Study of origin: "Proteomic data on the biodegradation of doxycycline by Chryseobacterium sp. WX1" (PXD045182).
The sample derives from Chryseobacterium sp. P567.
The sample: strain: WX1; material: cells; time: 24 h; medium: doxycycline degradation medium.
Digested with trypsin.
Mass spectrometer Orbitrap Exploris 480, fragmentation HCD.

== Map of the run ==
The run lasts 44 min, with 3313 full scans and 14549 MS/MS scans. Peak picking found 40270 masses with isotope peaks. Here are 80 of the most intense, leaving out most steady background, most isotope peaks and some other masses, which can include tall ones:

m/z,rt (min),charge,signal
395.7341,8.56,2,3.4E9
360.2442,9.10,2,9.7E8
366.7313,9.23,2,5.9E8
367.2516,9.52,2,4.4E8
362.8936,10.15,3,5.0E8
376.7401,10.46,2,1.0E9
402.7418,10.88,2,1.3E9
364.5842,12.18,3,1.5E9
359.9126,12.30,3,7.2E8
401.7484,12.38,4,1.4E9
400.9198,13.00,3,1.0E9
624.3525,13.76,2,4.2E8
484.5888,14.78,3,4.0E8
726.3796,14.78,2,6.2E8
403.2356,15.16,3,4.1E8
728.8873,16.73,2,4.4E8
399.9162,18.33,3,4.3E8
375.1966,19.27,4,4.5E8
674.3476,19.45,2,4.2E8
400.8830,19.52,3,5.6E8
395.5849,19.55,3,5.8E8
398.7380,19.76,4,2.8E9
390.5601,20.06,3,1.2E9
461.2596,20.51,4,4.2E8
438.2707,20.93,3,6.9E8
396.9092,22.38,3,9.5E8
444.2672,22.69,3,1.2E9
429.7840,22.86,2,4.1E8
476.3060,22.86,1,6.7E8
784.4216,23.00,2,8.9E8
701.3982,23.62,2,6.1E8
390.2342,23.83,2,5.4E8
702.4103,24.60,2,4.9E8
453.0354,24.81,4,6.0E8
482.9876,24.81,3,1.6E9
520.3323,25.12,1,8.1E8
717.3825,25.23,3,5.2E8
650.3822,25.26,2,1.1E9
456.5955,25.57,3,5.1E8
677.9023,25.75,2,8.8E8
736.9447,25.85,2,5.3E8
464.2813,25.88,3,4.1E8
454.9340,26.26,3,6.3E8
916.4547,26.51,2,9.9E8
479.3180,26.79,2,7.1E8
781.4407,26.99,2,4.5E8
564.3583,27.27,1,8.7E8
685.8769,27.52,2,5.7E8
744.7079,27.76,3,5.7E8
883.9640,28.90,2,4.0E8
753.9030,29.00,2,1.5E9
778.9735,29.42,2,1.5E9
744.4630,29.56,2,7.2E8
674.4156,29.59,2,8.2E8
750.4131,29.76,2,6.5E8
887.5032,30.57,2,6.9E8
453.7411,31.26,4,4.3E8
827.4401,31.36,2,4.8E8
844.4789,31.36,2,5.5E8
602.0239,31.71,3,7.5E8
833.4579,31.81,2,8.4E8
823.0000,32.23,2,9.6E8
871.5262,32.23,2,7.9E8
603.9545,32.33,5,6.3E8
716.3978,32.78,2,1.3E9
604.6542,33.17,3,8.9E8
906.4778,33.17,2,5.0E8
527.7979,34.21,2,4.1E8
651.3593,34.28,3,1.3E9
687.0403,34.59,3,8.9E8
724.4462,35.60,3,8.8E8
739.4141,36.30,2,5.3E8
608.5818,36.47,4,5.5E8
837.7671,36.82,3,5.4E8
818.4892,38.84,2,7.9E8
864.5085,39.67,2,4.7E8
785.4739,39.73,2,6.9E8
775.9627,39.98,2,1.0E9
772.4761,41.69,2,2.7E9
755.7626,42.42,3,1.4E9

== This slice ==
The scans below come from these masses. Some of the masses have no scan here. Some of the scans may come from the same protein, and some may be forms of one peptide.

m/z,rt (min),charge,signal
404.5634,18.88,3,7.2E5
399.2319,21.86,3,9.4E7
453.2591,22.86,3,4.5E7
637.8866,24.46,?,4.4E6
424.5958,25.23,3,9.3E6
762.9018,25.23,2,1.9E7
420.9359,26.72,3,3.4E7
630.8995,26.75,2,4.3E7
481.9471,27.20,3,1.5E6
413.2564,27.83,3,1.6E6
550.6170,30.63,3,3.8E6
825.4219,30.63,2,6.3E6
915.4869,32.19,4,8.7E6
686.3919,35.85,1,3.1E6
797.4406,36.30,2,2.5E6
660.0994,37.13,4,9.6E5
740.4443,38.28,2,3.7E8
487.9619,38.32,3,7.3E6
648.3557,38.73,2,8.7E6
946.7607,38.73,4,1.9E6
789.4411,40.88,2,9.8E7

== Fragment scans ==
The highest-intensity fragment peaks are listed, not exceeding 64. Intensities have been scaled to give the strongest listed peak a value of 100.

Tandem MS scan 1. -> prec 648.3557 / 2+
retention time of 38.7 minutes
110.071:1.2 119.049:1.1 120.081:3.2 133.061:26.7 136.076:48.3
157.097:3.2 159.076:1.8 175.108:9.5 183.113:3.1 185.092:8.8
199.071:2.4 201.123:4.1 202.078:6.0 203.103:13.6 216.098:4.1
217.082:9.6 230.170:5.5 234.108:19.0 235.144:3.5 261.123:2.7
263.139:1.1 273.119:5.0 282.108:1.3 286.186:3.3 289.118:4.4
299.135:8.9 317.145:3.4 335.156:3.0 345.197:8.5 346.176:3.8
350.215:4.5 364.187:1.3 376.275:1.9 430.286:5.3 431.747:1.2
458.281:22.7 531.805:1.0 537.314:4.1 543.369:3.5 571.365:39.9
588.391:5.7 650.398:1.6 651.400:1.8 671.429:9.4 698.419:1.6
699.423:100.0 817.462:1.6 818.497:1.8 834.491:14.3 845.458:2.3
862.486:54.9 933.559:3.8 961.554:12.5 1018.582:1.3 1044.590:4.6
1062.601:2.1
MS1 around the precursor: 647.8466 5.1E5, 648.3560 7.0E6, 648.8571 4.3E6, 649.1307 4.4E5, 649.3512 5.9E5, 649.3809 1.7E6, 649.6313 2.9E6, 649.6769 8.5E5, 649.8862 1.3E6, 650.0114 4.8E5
Top candidate: (tmt)-DLLQYVTTN, near certain
Protein: Aminomethyltransferase (gcvT, A0A411DM20, Chryseobacterium indologenes)
Fragment annotation:
ion	m/z
y1	133.061
immonium Y	136.076
int. TT-CO	175.108
int. VT-H2O	183.113
int. TT-H2O	185.092
int. VT	201.123
int. TT	203.103
y2-H2O	216.098
y2-NH3	217.082
tag ion	230.170
y2	234.108
int. YV-CO	235.144
int. YV	263.139
y3-H2O	317.145
y3	335.156
b1	345.197
int. YVT-H2O	346.176
int. YVT	364.187
a2	430.286
b2	458.281
a3	543.369
b3	571.365
a4	671.429
b4	699.423
a5	834.491
b5-NH3	845.458
b5	862.486
a6	933.559
b6	961.554
b7-H2O	1044.590
b7	1062.601

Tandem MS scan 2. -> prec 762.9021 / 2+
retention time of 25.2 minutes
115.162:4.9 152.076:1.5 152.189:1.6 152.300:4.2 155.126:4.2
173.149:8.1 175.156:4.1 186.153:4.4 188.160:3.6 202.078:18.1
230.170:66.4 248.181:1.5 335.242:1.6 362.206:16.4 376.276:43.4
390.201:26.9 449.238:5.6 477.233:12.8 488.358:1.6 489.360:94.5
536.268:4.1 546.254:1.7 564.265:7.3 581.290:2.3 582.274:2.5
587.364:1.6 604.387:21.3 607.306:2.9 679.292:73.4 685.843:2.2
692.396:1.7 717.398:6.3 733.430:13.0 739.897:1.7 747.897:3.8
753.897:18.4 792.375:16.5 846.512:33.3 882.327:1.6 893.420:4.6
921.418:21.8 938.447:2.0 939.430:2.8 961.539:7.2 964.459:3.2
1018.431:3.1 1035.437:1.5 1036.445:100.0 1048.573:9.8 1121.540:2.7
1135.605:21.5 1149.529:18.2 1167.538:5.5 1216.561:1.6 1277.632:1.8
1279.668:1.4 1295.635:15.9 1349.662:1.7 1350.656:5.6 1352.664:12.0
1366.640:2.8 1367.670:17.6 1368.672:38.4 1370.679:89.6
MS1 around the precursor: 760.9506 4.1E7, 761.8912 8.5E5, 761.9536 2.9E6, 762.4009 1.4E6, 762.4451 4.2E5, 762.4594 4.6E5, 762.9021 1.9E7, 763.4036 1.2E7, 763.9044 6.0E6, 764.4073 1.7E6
Top candidate: (tmt)-C(cam)SSDLEDIK(tmt), near certain
Protein: Nucleotide sugar dehydrogenase (EU348_16750, A0A411DQT2, Chryseobacterium indologenes)
Fragment annotation:
ion	m/z
tag ion	230.170
a1	362.206
y1	376.276
b1	390.201
a2	449.238
b2	477.233
y2	489.360
a3	536.268
b3-H2O	546.254
b3	564.265
y3-NH3	587.364
y3	604.387
b4	679.292
y4	733.430
p-H2O++	753.897
b5	792.375
y5	846.512
a6	893.420
b6	921.418
y6	961.539
b7-H2O	1018.431
b7	1036.445
y7	1048.573
a8	1121.540
y8	1135.605
b8	1149.529

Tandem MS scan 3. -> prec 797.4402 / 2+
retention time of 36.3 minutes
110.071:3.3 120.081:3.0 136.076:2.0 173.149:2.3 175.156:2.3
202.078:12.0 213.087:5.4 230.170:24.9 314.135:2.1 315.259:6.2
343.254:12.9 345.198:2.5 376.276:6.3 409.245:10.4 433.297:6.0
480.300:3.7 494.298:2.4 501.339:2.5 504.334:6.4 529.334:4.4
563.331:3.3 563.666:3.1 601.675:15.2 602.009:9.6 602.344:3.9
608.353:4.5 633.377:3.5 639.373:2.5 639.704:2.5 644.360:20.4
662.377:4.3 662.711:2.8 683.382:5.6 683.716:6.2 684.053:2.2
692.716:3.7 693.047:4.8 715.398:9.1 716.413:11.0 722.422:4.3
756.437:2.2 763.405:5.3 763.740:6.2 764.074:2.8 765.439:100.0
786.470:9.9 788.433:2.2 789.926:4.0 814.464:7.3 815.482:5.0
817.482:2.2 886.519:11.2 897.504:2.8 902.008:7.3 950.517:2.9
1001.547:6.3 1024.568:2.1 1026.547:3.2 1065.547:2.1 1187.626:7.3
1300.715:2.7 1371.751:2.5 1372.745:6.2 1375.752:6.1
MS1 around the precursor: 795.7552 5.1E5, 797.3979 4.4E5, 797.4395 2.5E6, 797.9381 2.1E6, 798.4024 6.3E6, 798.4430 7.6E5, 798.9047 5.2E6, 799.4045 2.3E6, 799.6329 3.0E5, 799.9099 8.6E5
Top candidate: (tmt)-LWDAVM(ox)EAGK(tmt), near certain
Protein: Aminomethyltransferase (gcvT, A0A411DM20, Chryseobacterium indologenes)
Fragment annotation:
ion	m/z
tag ion	230.170
a1	315.259
b1	343.254
y1	376.276
y2	433.297
a2	501.339
y3	504.334
b2	529.334
y4	633.377
b3	644.360
b4	715.398
y5-CH4SO	716.413
p-CH4SO++	765.439
a5	786.470
p-H2O++	788.433
b5	814.464
y6-CH4SO	815.482
y7-CH4SO	886.519
b6-CH4SO	897.504
y7	950.517
y8-CH4SO	1001.547
b7-CH4SO	1026.547
y8	1065.547
y9-CH4SO	1187.626

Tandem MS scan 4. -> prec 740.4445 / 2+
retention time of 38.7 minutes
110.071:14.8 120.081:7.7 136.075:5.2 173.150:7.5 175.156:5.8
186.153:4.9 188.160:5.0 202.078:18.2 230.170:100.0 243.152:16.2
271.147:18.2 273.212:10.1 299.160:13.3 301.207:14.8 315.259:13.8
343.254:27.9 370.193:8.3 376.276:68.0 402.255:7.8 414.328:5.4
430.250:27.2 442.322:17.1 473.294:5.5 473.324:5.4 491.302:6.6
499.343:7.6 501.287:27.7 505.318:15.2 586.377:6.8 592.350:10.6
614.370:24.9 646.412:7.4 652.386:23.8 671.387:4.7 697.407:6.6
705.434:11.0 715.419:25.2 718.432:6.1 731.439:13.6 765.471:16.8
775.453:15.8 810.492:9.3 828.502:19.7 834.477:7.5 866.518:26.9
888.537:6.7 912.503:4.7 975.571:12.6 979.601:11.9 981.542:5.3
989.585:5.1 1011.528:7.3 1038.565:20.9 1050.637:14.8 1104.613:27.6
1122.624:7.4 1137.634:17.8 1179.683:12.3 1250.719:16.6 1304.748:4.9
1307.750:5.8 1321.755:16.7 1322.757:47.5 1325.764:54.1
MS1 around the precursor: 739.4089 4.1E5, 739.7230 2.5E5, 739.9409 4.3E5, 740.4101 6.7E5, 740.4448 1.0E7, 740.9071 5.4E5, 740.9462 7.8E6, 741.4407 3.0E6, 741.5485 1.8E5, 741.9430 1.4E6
Top candidate: (tmt)-LVGFELTDK(tmt), near certain
Protein: Aminomethyltransferase (gcvT, A0A411DM20, Chryseobacterium indologenes)
Fragment annotation:
ion	m/z
immonium F	120.081
tag ion	230.170
a1	315.259
b1	343.254
y1	376.276
a2	414.328
b2	442.322
y2-H2O	473.294
y2	491.302
b3	499.343
y3	592.350
b4	646.412
y4	705.434
p-H2O++	731.439
b5	775.453
y5	834.477
b6	888.537
y6	981.542
b7	989.585
y7	1038.565
b8	1104.613
y8	1137.634

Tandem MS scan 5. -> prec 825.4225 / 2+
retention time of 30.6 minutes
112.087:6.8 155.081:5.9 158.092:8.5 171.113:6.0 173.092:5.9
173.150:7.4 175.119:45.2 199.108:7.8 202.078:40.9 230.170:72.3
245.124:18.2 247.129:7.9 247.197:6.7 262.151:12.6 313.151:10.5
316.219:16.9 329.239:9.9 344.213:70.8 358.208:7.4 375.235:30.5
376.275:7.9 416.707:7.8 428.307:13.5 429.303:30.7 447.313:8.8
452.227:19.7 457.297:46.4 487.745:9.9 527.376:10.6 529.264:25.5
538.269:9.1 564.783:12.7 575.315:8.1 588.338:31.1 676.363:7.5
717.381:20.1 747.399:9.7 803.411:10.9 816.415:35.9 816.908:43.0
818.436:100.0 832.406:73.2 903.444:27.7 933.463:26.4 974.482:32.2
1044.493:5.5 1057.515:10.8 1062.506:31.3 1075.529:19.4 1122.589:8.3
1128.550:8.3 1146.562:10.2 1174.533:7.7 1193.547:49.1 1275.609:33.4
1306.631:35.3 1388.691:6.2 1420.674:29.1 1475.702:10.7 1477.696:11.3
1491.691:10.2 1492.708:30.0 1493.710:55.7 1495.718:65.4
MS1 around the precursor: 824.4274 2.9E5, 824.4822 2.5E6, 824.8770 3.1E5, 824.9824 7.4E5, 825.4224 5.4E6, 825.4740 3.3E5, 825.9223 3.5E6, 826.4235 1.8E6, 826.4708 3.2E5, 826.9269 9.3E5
Top candidate: (tmt)-NLMEDAATAEISR, near certain
Protein: Malate synthase (aceB, A0A411DK20, Chryseobacterium indologenes)
Fragment annotation:
ion	m/z
immonium R-NH3	112.087
int. AT-H2O	155.081
y1-NH3	158.092
int. AT	173.092
y1	175.119
tag ion	230.170
y2-NH3	245.124
y2	262.151
a1	316.219
b1	344.213
y3-NH3	358.208
y3	375.235
a2	429.303
b2	457.297
y5	575.315
b3	588.338
y6	676.363
b4	717.381
y7	747.399
p-H2O++	816.415
p-NH3++	816.908
y8	818.436
b5	832.406
b6	903.444
y9	933.463
b7	974.482
y10-H2O	1044.493
b8-H2O	1057.515
y10	1062.506
b8	1075.529
b9-H2O	1128.550
b9	1146.562
y11	1193.547
b10	1275.609
y12	1306.631
b11	1388.691

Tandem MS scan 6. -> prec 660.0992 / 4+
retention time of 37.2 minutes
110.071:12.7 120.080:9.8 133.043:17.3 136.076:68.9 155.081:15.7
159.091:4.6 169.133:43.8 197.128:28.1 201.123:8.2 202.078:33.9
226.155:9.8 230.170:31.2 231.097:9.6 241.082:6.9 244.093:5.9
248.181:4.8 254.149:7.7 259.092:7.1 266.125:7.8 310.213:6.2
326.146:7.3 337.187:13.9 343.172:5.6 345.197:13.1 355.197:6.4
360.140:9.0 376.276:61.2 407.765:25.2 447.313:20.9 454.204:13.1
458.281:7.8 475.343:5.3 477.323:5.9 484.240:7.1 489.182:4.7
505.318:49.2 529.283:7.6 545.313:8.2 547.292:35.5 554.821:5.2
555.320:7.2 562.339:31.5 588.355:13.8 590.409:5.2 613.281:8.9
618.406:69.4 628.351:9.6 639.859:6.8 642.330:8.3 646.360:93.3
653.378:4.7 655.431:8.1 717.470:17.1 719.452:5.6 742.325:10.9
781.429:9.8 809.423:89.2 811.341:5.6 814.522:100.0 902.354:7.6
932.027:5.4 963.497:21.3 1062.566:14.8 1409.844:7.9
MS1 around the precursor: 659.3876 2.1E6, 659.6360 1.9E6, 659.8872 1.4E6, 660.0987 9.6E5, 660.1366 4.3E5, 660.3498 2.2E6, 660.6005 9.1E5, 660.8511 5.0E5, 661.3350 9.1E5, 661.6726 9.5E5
Top candidate: (tmt)-ESTVYPGVTEEEC(cam)IPVLEK(tmt), near certain
Protein: Nucleotide sugar dehydrogenase (EU348_16750, A0A411DQT2, Chryseobacterium indologenes)
Fragment annotation:
ion	m/z
immonium C(cam)	133.043
immonium Y	136.076
int. PG	155.081
int. PV-CO	169.133
int. PV	197.128
int. TV	201.123
tag ion	230.170
int. TE	231.097
int. EE-H2O	241.082
int. PGV	254.149
int. EE	259.092
int. IPV	310.213
int. PGVT	355.197
int. TEE	360.140
y1	376.276
y5++	407.765
int. PGVTE	484.240
int. TEEE	489.182
y2	505.318
b3-H2O	529.283
b3	547.292
int. PGVTEE	613.281
y3	618.406
b4-H2O	628.351
b4	646.360
y4	717.470
a5	781.429
b5	809.423
y5	814.522
b7	963.497
b8	1062.566

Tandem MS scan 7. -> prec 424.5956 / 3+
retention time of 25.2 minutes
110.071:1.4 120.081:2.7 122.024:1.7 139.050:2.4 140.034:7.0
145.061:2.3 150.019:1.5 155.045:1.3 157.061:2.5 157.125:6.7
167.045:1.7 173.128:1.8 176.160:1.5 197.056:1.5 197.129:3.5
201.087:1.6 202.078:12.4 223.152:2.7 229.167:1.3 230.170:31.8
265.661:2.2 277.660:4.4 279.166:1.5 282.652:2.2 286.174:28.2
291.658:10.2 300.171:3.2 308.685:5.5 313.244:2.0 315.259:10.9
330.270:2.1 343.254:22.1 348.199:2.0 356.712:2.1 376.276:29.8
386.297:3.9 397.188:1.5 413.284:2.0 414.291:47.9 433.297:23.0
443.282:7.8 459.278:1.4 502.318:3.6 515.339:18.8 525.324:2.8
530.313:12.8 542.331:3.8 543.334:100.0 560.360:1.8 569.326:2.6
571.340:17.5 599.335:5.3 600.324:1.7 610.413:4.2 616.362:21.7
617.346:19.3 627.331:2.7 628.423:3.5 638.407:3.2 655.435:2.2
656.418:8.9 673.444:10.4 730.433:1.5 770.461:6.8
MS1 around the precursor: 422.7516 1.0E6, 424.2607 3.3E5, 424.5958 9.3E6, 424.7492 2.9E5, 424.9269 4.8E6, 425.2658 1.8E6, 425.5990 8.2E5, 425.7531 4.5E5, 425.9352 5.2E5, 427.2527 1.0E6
Top candidate: (tmt)-IAELNS(-h2o)GK(tmt), very likely
Protein: Nucleotide sugar dehydrogenase (EU348_16750, A0A411DQT2, Chryseobacterium indologenes)
Fragment annotation:
ion	m/z
int. AE	201.087
tag ion	230.170
y4-NH3++	300.171
y4++	308.685
a1	315.259
b1	343.254
y5-NH3++	356.712
y1	376.276
a2	386.297
b2	414.291
y2	433.297
y3	502.318
a3	515.339
b3-H2O	525.324
b3	543.334
y4-NH3	599.335
y4	616.362
a4	628.423
b4-H2O	638.407
b4	656.418
b5	770.461

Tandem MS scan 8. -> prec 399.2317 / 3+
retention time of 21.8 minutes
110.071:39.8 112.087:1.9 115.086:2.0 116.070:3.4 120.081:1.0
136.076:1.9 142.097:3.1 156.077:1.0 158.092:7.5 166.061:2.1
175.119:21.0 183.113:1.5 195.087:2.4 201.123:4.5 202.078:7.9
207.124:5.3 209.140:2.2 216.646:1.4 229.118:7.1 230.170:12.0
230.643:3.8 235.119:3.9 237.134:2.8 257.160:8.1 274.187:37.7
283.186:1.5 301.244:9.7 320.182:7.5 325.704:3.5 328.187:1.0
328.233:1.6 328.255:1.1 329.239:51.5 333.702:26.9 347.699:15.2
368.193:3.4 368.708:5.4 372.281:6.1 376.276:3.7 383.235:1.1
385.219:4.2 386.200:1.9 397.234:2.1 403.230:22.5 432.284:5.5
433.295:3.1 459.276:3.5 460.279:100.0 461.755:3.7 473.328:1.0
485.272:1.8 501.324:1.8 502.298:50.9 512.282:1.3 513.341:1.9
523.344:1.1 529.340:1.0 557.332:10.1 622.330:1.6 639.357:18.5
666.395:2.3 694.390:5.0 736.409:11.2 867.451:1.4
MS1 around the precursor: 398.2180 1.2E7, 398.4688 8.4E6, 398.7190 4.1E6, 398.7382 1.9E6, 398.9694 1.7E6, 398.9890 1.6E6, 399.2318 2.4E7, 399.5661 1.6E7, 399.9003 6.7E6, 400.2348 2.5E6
Top candidate: (tmt)-VMPHVEVR, near certain
Protein: Small ribosomal subunit protein uS7 (rpsG, A0A1Z3W7D7, Chryseobacterium indologenes)
Fragment annotation:
ion	m/z
immonium H	110.071
immonium R-NH3	112.087
y1-NH3	158.092
y1	175.119
int. VE-CO	201.123
int. PH-CO	207.124
int. HV-CO	209.140
int. VE	229.118
tag ion	230.170
int. PH	235.119
int. HV	237.134
y2-NH3	257.160
y2	274.187
a1	301.244
y5++	320.182
int. VEV	328.187
b1	329.239
b4++	347.699
y6++	368.708
y3-H2O	385.219
y3-NH3	386.200
b5++	397.234
y3	403.230
a2	432.284
b2	460.279
b6++	461.755
y4-NH3	485.272
y4	502.298
a3	529.340
b3	557.332
y5-NH3	622.330
y5	639.357
a4	666.395
b4	694.390
y6	736.409
y7	867.451

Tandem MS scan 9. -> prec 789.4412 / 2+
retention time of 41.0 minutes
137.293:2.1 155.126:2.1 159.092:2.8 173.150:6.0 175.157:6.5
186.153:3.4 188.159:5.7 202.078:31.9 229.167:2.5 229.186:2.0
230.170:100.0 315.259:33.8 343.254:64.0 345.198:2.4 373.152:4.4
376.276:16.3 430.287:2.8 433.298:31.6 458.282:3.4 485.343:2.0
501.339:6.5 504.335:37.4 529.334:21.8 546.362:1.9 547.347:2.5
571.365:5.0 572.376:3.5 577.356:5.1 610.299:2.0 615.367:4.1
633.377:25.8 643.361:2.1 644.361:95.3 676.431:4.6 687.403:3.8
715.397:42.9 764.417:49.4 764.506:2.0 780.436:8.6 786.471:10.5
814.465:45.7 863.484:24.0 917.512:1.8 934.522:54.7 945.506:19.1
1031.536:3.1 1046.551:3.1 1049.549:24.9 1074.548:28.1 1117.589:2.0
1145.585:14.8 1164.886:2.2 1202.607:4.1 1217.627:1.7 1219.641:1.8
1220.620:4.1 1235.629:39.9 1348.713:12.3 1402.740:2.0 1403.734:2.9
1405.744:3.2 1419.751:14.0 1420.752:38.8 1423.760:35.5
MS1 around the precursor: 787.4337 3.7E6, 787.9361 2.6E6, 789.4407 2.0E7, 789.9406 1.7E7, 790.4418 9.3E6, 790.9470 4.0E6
Relative to scan 3, the neutral mass is about 16.00 Da lighter. Shared peaks include scan 3's b2, b3, b4, b5, y1, y2, y3 and y4. Moved by the same mass: that scan's y7 to 934.522, y8 to 1049.549.
Top candidate: (tmt)-LWDAVMEAGK(tmt), near certain
Protein: Aminomethyltransferase (gcvT, A0A411DM20, Chryseobacterium indologenes)
Fragment annotation:
ion	m/z
immonium W	159.092
tag ion	230.170
a1	315.259
b1	343.254
int. WDA	373.152
y1	376.276
y2	433.298
a2	501.339
y3	504.335
b2	529.334
y4-H2O	615.367
y4	633.377
b3	644.361
a4	687.403
b4	715.397
y5	764.417
p-H2O++	780.436
a5	786.471
b5	814.465
y6	863.484
a6	917.512
y7	934.522
b6	945.506
y8-H2O	1031.536
a7	1046.551
y8	1049.549
b7	1074.548
a8	1117.589
b8	1145.585
b9	1202.607
y9-H2O	1217.627
y9	1235.629

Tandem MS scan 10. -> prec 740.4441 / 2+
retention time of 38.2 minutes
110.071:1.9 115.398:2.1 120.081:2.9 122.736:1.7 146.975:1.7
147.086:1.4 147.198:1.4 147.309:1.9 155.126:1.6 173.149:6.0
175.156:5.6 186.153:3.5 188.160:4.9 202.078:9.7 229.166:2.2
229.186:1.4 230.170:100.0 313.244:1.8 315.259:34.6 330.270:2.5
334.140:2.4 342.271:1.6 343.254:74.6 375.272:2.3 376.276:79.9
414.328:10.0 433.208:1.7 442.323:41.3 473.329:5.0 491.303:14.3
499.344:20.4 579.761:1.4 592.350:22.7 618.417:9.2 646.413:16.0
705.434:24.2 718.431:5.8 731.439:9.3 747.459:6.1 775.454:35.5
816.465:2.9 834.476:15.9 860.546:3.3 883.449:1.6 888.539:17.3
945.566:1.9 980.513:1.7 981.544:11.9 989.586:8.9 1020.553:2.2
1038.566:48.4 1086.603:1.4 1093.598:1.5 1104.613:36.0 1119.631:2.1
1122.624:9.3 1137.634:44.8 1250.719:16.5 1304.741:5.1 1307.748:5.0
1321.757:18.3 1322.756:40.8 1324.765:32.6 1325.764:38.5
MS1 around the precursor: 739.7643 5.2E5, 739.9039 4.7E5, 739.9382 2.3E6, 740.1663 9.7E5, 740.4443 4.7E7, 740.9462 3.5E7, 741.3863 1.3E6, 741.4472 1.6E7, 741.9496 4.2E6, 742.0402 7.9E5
The same precursor as scan 4. Shared peaks include scan 4's y1, y2, y3, y4, y5, y6, y7 and y8.
Top candidate: (tmt)-LVGFELTDK(tmt), near certain
Protein: Aminomethyltransferase (gcvT, A0A411DM20, Chryseobacterium indologenes)
Fragment annotation:
ion	m/z
immonium F	120.081
tag ion	230.170
a1	315.259
int. GFE	334.140
b1	343.254
y1	376.276
a2	414.328
int. VGFE	433.208
b2	442.323
y2	491.303
b3	499.344
y3	592.350
a4	618.417
b4	646.413
y4	705.434
p-H2O++	731.439
a5	747.459
b5	775.454
y5-H2O	816.465
y5	834.476
a6	860.546
b6	888.539
y6	981.544
b7	989.586
y7-H2O	1020.553
y7	1038.566
b8-H2O	1086.603
b8	1104.613
y8-H2O	1119.631
y8	1137.634

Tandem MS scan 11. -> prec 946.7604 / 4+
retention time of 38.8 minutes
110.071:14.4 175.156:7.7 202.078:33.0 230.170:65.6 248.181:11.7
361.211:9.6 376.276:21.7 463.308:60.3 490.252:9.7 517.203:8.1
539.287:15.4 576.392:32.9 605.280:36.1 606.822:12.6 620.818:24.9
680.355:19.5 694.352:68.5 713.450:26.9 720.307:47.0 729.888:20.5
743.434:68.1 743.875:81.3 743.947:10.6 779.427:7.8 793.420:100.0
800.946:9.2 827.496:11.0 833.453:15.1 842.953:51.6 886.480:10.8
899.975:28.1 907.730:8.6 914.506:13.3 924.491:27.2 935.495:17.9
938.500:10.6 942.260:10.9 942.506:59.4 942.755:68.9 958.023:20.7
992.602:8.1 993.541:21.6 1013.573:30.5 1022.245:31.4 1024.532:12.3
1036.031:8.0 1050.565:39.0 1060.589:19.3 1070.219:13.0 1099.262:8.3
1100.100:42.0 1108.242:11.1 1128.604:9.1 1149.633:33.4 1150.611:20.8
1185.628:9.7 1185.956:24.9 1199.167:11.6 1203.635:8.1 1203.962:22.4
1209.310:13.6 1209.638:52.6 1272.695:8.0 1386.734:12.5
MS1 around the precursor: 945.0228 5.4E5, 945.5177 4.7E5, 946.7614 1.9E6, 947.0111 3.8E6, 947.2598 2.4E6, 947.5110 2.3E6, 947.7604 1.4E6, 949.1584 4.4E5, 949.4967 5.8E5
Top candidate: (tmt)-MEDDK(tmt)YFVVVNASNIDK(tmt)DWNHISK(tmt), near certain
Protein: Aminomethyltransferase (gcvT, A0A411DM20, Chryseobacterium indologenes)
Fragment annotation:
ion	m/z
immonium H	110.071
tag ion	230.170
b1	361.211
y1	376.276
y2	463.308
b2	490.252
b5++	539.287
y3	576.392
b3	605.280
b6++	620.818
b7++	694.352
y4	713.450
b4	720.307
y8++	743.434
b9++	793.420
y9++	800.946
y5	827.496
b10++	842.953
b11++	899.975
y11++	914.506
b18+++	924.491
b12++	935.495
p-H2O++++	942.260
p-NH3++++	942.506
p-NH3++++ iso1	942.755
y12++	958.023
y13++	993.541
y6	1013.573
y20+++	1022.245
b20+++	1024.532
b14++	1036.031
y14++	1050.565
y21+++	1060.589
b21+++	1070.219
y15++	1100.100
y7	1128.604
y16++	1149.633
y17++	1199.167
y18++	1272.695

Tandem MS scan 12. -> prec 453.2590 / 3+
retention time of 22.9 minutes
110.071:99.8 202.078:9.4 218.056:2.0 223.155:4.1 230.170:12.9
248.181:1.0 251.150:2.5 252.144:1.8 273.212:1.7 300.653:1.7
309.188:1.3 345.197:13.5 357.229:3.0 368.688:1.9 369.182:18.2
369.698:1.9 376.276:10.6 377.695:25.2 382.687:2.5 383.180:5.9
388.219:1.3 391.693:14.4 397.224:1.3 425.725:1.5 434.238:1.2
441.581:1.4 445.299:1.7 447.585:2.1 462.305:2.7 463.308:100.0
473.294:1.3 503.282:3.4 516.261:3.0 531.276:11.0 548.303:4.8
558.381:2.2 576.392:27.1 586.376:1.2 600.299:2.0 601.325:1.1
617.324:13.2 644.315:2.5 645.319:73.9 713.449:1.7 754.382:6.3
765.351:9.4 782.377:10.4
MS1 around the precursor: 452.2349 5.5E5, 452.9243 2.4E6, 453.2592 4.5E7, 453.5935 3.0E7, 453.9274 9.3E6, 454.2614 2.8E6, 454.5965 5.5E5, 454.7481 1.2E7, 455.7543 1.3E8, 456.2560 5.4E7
Compared with scan 11, the neutral mass is about 2426.26 Da lighter. The peaks in common include scan 11's y1, y2, y3 and y4.
Top candidate: (tmt)-DWNHISK(tmt), near certain
Protein: Aminomethyltransferase (gcvT, A0A411DM20, Chryseobacterium indologenes)
Fragment annotation:
ion	m/z
immonium H	110.071
y2-H2O++	223.155
tag ion	230.170
int. HI	251.150
b1	345.197
y4++	357.229
y1	376.276
b4-H2O++	382.687
b4-NH3++	383.180
b4++	391.693
y2-H2O	445.299
p-NH3+++	447.585
y2	463.308
a2	503.282
b2	531.276
y3-H2O	558.381
y3	576.392
a3	617.324
b3	645.319
y4	713.449
a4	754.382
b4-NH3	765.351
b4	782.377

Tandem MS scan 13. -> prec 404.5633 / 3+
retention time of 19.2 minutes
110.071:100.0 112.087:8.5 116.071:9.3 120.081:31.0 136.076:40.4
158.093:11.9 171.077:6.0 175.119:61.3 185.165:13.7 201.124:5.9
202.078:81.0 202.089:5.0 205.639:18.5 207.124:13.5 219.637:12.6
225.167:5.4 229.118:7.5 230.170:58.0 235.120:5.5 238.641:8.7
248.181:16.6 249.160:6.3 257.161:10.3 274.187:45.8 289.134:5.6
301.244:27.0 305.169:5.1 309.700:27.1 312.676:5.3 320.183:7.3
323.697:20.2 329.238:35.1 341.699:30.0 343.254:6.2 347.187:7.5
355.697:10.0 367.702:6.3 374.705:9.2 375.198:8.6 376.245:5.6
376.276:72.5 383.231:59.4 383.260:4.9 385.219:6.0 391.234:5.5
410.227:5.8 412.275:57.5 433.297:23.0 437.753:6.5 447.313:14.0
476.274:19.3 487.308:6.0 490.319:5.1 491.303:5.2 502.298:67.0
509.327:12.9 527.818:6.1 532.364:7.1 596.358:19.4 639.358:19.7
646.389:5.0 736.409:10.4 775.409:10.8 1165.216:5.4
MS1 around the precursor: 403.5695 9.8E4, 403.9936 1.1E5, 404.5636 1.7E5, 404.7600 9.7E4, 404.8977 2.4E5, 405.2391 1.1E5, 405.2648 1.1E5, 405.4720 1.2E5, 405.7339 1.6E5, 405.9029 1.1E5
Compared with scan 8, the neutral mass is about 15.99 Da heavier. Recurring here: scan 8's b1, y1, y2, y4, y5, y5++ and y6. Shifted by that mass, divided by the ion's charge: scan 8's b2 to 476.274, b4++ to 355.697.
Top candidate: (tmt)-VM(ox)PHVEVR, near certain
Protein: Small ribosomal subunit protein uS7 (rpsG, A0A1Z3W7D7, Chryseobacterium indologenes)
Fragment annotation:
ion	m/z
immonium H	110.071
immonium R-NH3	112.087
y1-NH3	158.093
y1	175.119
tag ion	230.170
y2-NH3	257.161
y2	274.187
a1	301.244
y5++	320.183
b1	329.238
b4++	355.697
p-CH4SO+++	383.231
y3-H2O	385.219
b2-CH4SO	412.275
b2	476.274
y4	502.298
b3-CH4SO	509.327
y5	639.358
b4-CH4SO	646.389
y6	736.409

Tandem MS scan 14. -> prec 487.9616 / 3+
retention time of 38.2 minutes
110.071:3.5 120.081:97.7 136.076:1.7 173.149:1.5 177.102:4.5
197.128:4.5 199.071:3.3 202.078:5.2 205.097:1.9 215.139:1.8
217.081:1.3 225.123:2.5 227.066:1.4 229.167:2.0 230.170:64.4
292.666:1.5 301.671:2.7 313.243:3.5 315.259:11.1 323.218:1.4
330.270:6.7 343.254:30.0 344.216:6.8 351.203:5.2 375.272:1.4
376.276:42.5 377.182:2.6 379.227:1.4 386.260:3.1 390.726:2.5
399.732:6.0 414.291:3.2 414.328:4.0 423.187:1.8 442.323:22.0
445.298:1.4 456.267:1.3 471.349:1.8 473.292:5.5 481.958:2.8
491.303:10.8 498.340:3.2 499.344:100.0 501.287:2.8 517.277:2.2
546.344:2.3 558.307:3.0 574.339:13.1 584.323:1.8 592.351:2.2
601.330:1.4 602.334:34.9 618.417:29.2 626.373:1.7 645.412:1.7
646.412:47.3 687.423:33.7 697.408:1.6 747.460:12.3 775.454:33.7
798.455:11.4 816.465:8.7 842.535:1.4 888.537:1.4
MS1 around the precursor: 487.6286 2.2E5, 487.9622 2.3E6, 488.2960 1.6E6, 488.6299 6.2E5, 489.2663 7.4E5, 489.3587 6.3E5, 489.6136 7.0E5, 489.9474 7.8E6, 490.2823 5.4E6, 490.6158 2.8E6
Relative to scan 10, this peptide measures about 18.01 Da lighter. Shared peaks include scan 10's b1, b2, b3, b4, b5, b6, y1 and y2. Moved by the same mass: scan 10's y3 to 574.339, y4 to 687.423, y5 to 816.465.
Top candidate: (tmt)-LVGFELT(-h2o)DK(tmt), likely; or (tmt)-LVGFELTD(-h2o)K(tmt), long shot
The peaks do not settle the modification site.
Protein: Aminomethyltransferase (gcvT, A0A411DM20, Chryseobacterium indologenes)
Fragment annotation, taking the likeliest candidate:
ion	m/z
immonium F	120.081
int. GF-CO	177.102
int. LT(-h2o)	197.128
int. T(-h2o)D	199.071
int. GF	205.097
tag ion	230.170
a1	315.259
b1	343.254
y4++	344.216
y1	376.276
y5-H2O++	399.732
a2	414.328
b2	442.323
a3	471.349
y2-H2O	473.292
p-H2O+++	481.958
y2	491.303
b3	499.344
y3	574.339
a4	618.417
b4	646.412
y4	687.423
a5	747.460
b5	775.454
y5-H2O	798.455
y5	816.465
b6	888.537

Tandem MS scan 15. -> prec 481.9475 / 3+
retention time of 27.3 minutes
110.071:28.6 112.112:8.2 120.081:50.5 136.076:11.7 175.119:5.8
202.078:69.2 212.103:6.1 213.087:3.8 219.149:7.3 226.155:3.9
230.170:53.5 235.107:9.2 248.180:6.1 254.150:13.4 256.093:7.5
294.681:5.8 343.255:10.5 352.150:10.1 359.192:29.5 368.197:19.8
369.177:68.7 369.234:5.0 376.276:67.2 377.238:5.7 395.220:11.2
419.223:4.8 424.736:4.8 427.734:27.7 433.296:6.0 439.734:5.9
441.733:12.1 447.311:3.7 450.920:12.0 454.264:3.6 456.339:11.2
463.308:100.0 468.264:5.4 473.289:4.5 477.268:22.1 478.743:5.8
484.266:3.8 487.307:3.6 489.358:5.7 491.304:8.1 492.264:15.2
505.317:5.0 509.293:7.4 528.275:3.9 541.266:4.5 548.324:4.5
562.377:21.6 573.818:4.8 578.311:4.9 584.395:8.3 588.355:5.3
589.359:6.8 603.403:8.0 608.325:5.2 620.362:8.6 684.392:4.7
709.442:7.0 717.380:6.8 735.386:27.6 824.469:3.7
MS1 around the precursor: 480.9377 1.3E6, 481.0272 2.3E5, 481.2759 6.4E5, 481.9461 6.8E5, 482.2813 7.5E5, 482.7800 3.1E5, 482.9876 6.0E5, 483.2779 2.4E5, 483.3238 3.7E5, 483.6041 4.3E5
Top candidate: FDK(tmt)DFVSK(tmt), near certain
Protein: Aminomethyltransferase (gcvT, A0A411DM20, Chryseobacterium indologenes)
Fragment annotation:
ion	m/z
immonium F	120.081
tag ion	230.170
a2	235.107
b4-H2O++	359.192
b4++	368.197
y1	376.276
b5++	441.733
y2	463.308
y3	562.377
b3	620.362
y4	709.442
b4-H2O	717.380
b4	735.386
y5	824.469

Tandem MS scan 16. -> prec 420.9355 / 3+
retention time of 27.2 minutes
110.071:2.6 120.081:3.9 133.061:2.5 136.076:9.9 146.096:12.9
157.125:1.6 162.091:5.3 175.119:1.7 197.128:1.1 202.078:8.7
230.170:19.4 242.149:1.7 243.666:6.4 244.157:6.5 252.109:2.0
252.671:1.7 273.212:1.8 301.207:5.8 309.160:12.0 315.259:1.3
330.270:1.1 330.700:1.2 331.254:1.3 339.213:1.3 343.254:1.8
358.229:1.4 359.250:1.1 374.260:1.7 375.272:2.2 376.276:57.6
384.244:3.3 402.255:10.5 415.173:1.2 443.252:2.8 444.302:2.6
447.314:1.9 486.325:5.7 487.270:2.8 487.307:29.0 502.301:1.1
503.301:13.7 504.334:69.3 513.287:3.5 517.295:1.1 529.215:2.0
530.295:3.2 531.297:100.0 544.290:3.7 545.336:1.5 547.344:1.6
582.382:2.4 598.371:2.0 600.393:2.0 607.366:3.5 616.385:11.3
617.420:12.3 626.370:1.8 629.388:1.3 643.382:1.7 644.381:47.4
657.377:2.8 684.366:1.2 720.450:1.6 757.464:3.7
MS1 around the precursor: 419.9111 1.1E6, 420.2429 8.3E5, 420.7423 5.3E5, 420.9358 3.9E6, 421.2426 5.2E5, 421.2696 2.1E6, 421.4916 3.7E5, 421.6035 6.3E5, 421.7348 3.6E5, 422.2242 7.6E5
Top candidate: (tmt)-ATEILQK(tmt), very likely
Protein: Aminomethyltransferase (gcvT, A0A411DM20, Chryseobacterium indologenes)
Fragment annotation:
ion	m/z
tag ion	230.170
int. LQ	242.149
y2-NH3++	244.157
y2++	252.671
a1	273.212
b1	301.207
y1-NH3	359.250
a2	374.260
y1	376.276
b2-H2O	384.244
b2	402.255
y2-H2O	486.325
y2-NH3	487.307
a3	503.301
y2	504.334
b3-H2O	513.287
b3	531.297
y3-NH3	600.393
a4	616.385
y3	617.420
b4-H2O	626.370
b4	644.381
b5	757.464

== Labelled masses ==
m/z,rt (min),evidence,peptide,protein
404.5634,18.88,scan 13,(tmt)-VM(ox)PHVEVR,rpsG
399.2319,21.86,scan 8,(tmt)-VMPHVEVR,rpsG
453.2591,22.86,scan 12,(tmt)-DWNHISK(tmt),gcvT
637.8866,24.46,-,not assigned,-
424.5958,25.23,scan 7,(tmt)-IAELNS(-h2o)GK(tmt),Nucleotide sugar dehydrogenase (A0A411DQT2)
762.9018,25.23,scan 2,(tmt)-C(cam)SSDLEDIK(tmt),Nucleotide sugar dehydrogenase (A0A411DQT2)
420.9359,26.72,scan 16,(tmt)-ATEILQK(tmt),gcvT
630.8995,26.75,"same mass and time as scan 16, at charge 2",(tmt)-ATEILQK(tmt),gcvT
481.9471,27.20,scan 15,FDK(tmt)DFVSK(tmt),gcvT
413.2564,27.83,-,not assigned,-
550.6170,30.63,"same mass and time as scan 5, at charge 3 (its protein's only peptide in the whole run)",(tmt)-NLMEDAATAEISR,aceB (rests on one peptide)
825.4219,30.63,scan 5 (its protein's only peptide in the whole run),(tmt)-NLMEDAATAEISR,aceB (rests on one peptide)
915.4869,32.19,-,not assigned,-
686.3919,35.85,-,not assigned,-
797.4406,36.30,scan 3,(tmt)-LWDAVM(ox)EAGK(tmt),gcvT
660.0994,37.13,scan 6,(tmt)-ESTVYPGVTEEEC(cam)IPVLEK(tmt),Nucleotide sugar dehydrogenase (A0A411DQT2)
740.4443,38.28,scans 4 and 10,(tmt)-LVGFELTDK(tmt),gcvT
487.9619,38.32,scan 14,(tmt)-LVGFELT(-h2o)DK(tmt) (site uncertain),gcvT
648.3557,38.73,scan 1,(tmt)-DLLQYVTTN,gcvT
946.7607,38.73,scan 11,(tmt)-MEDDK(tmt)YFVVVNASNIDK(tmt)DWNHISK(tmt),gcvT
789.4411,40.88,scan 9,(tmt)-LWDAVMEAGK(tmt),gcvT

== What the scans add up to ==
- Scans 1, 3, 4, 9, 10, 11, 12, 14, 15 and 16: 7 peptides of Aminomethyltransferase (gcvT, A0A411DM20, Chryseobacterium indologenes). These scans cover residues 63-71, 102-125, 150-156, 206-215, 260-267 and 282-290 of its 358 residues.
- Scans 2, 6 and 7: 3 peptides of Nucleotide sugar dehydrogenase (EU348_16750, A0A411DQT2, Chryseobacterium indologenes). These scans cover residues 39-46, 76-84 and 128-146 of its 431 residues.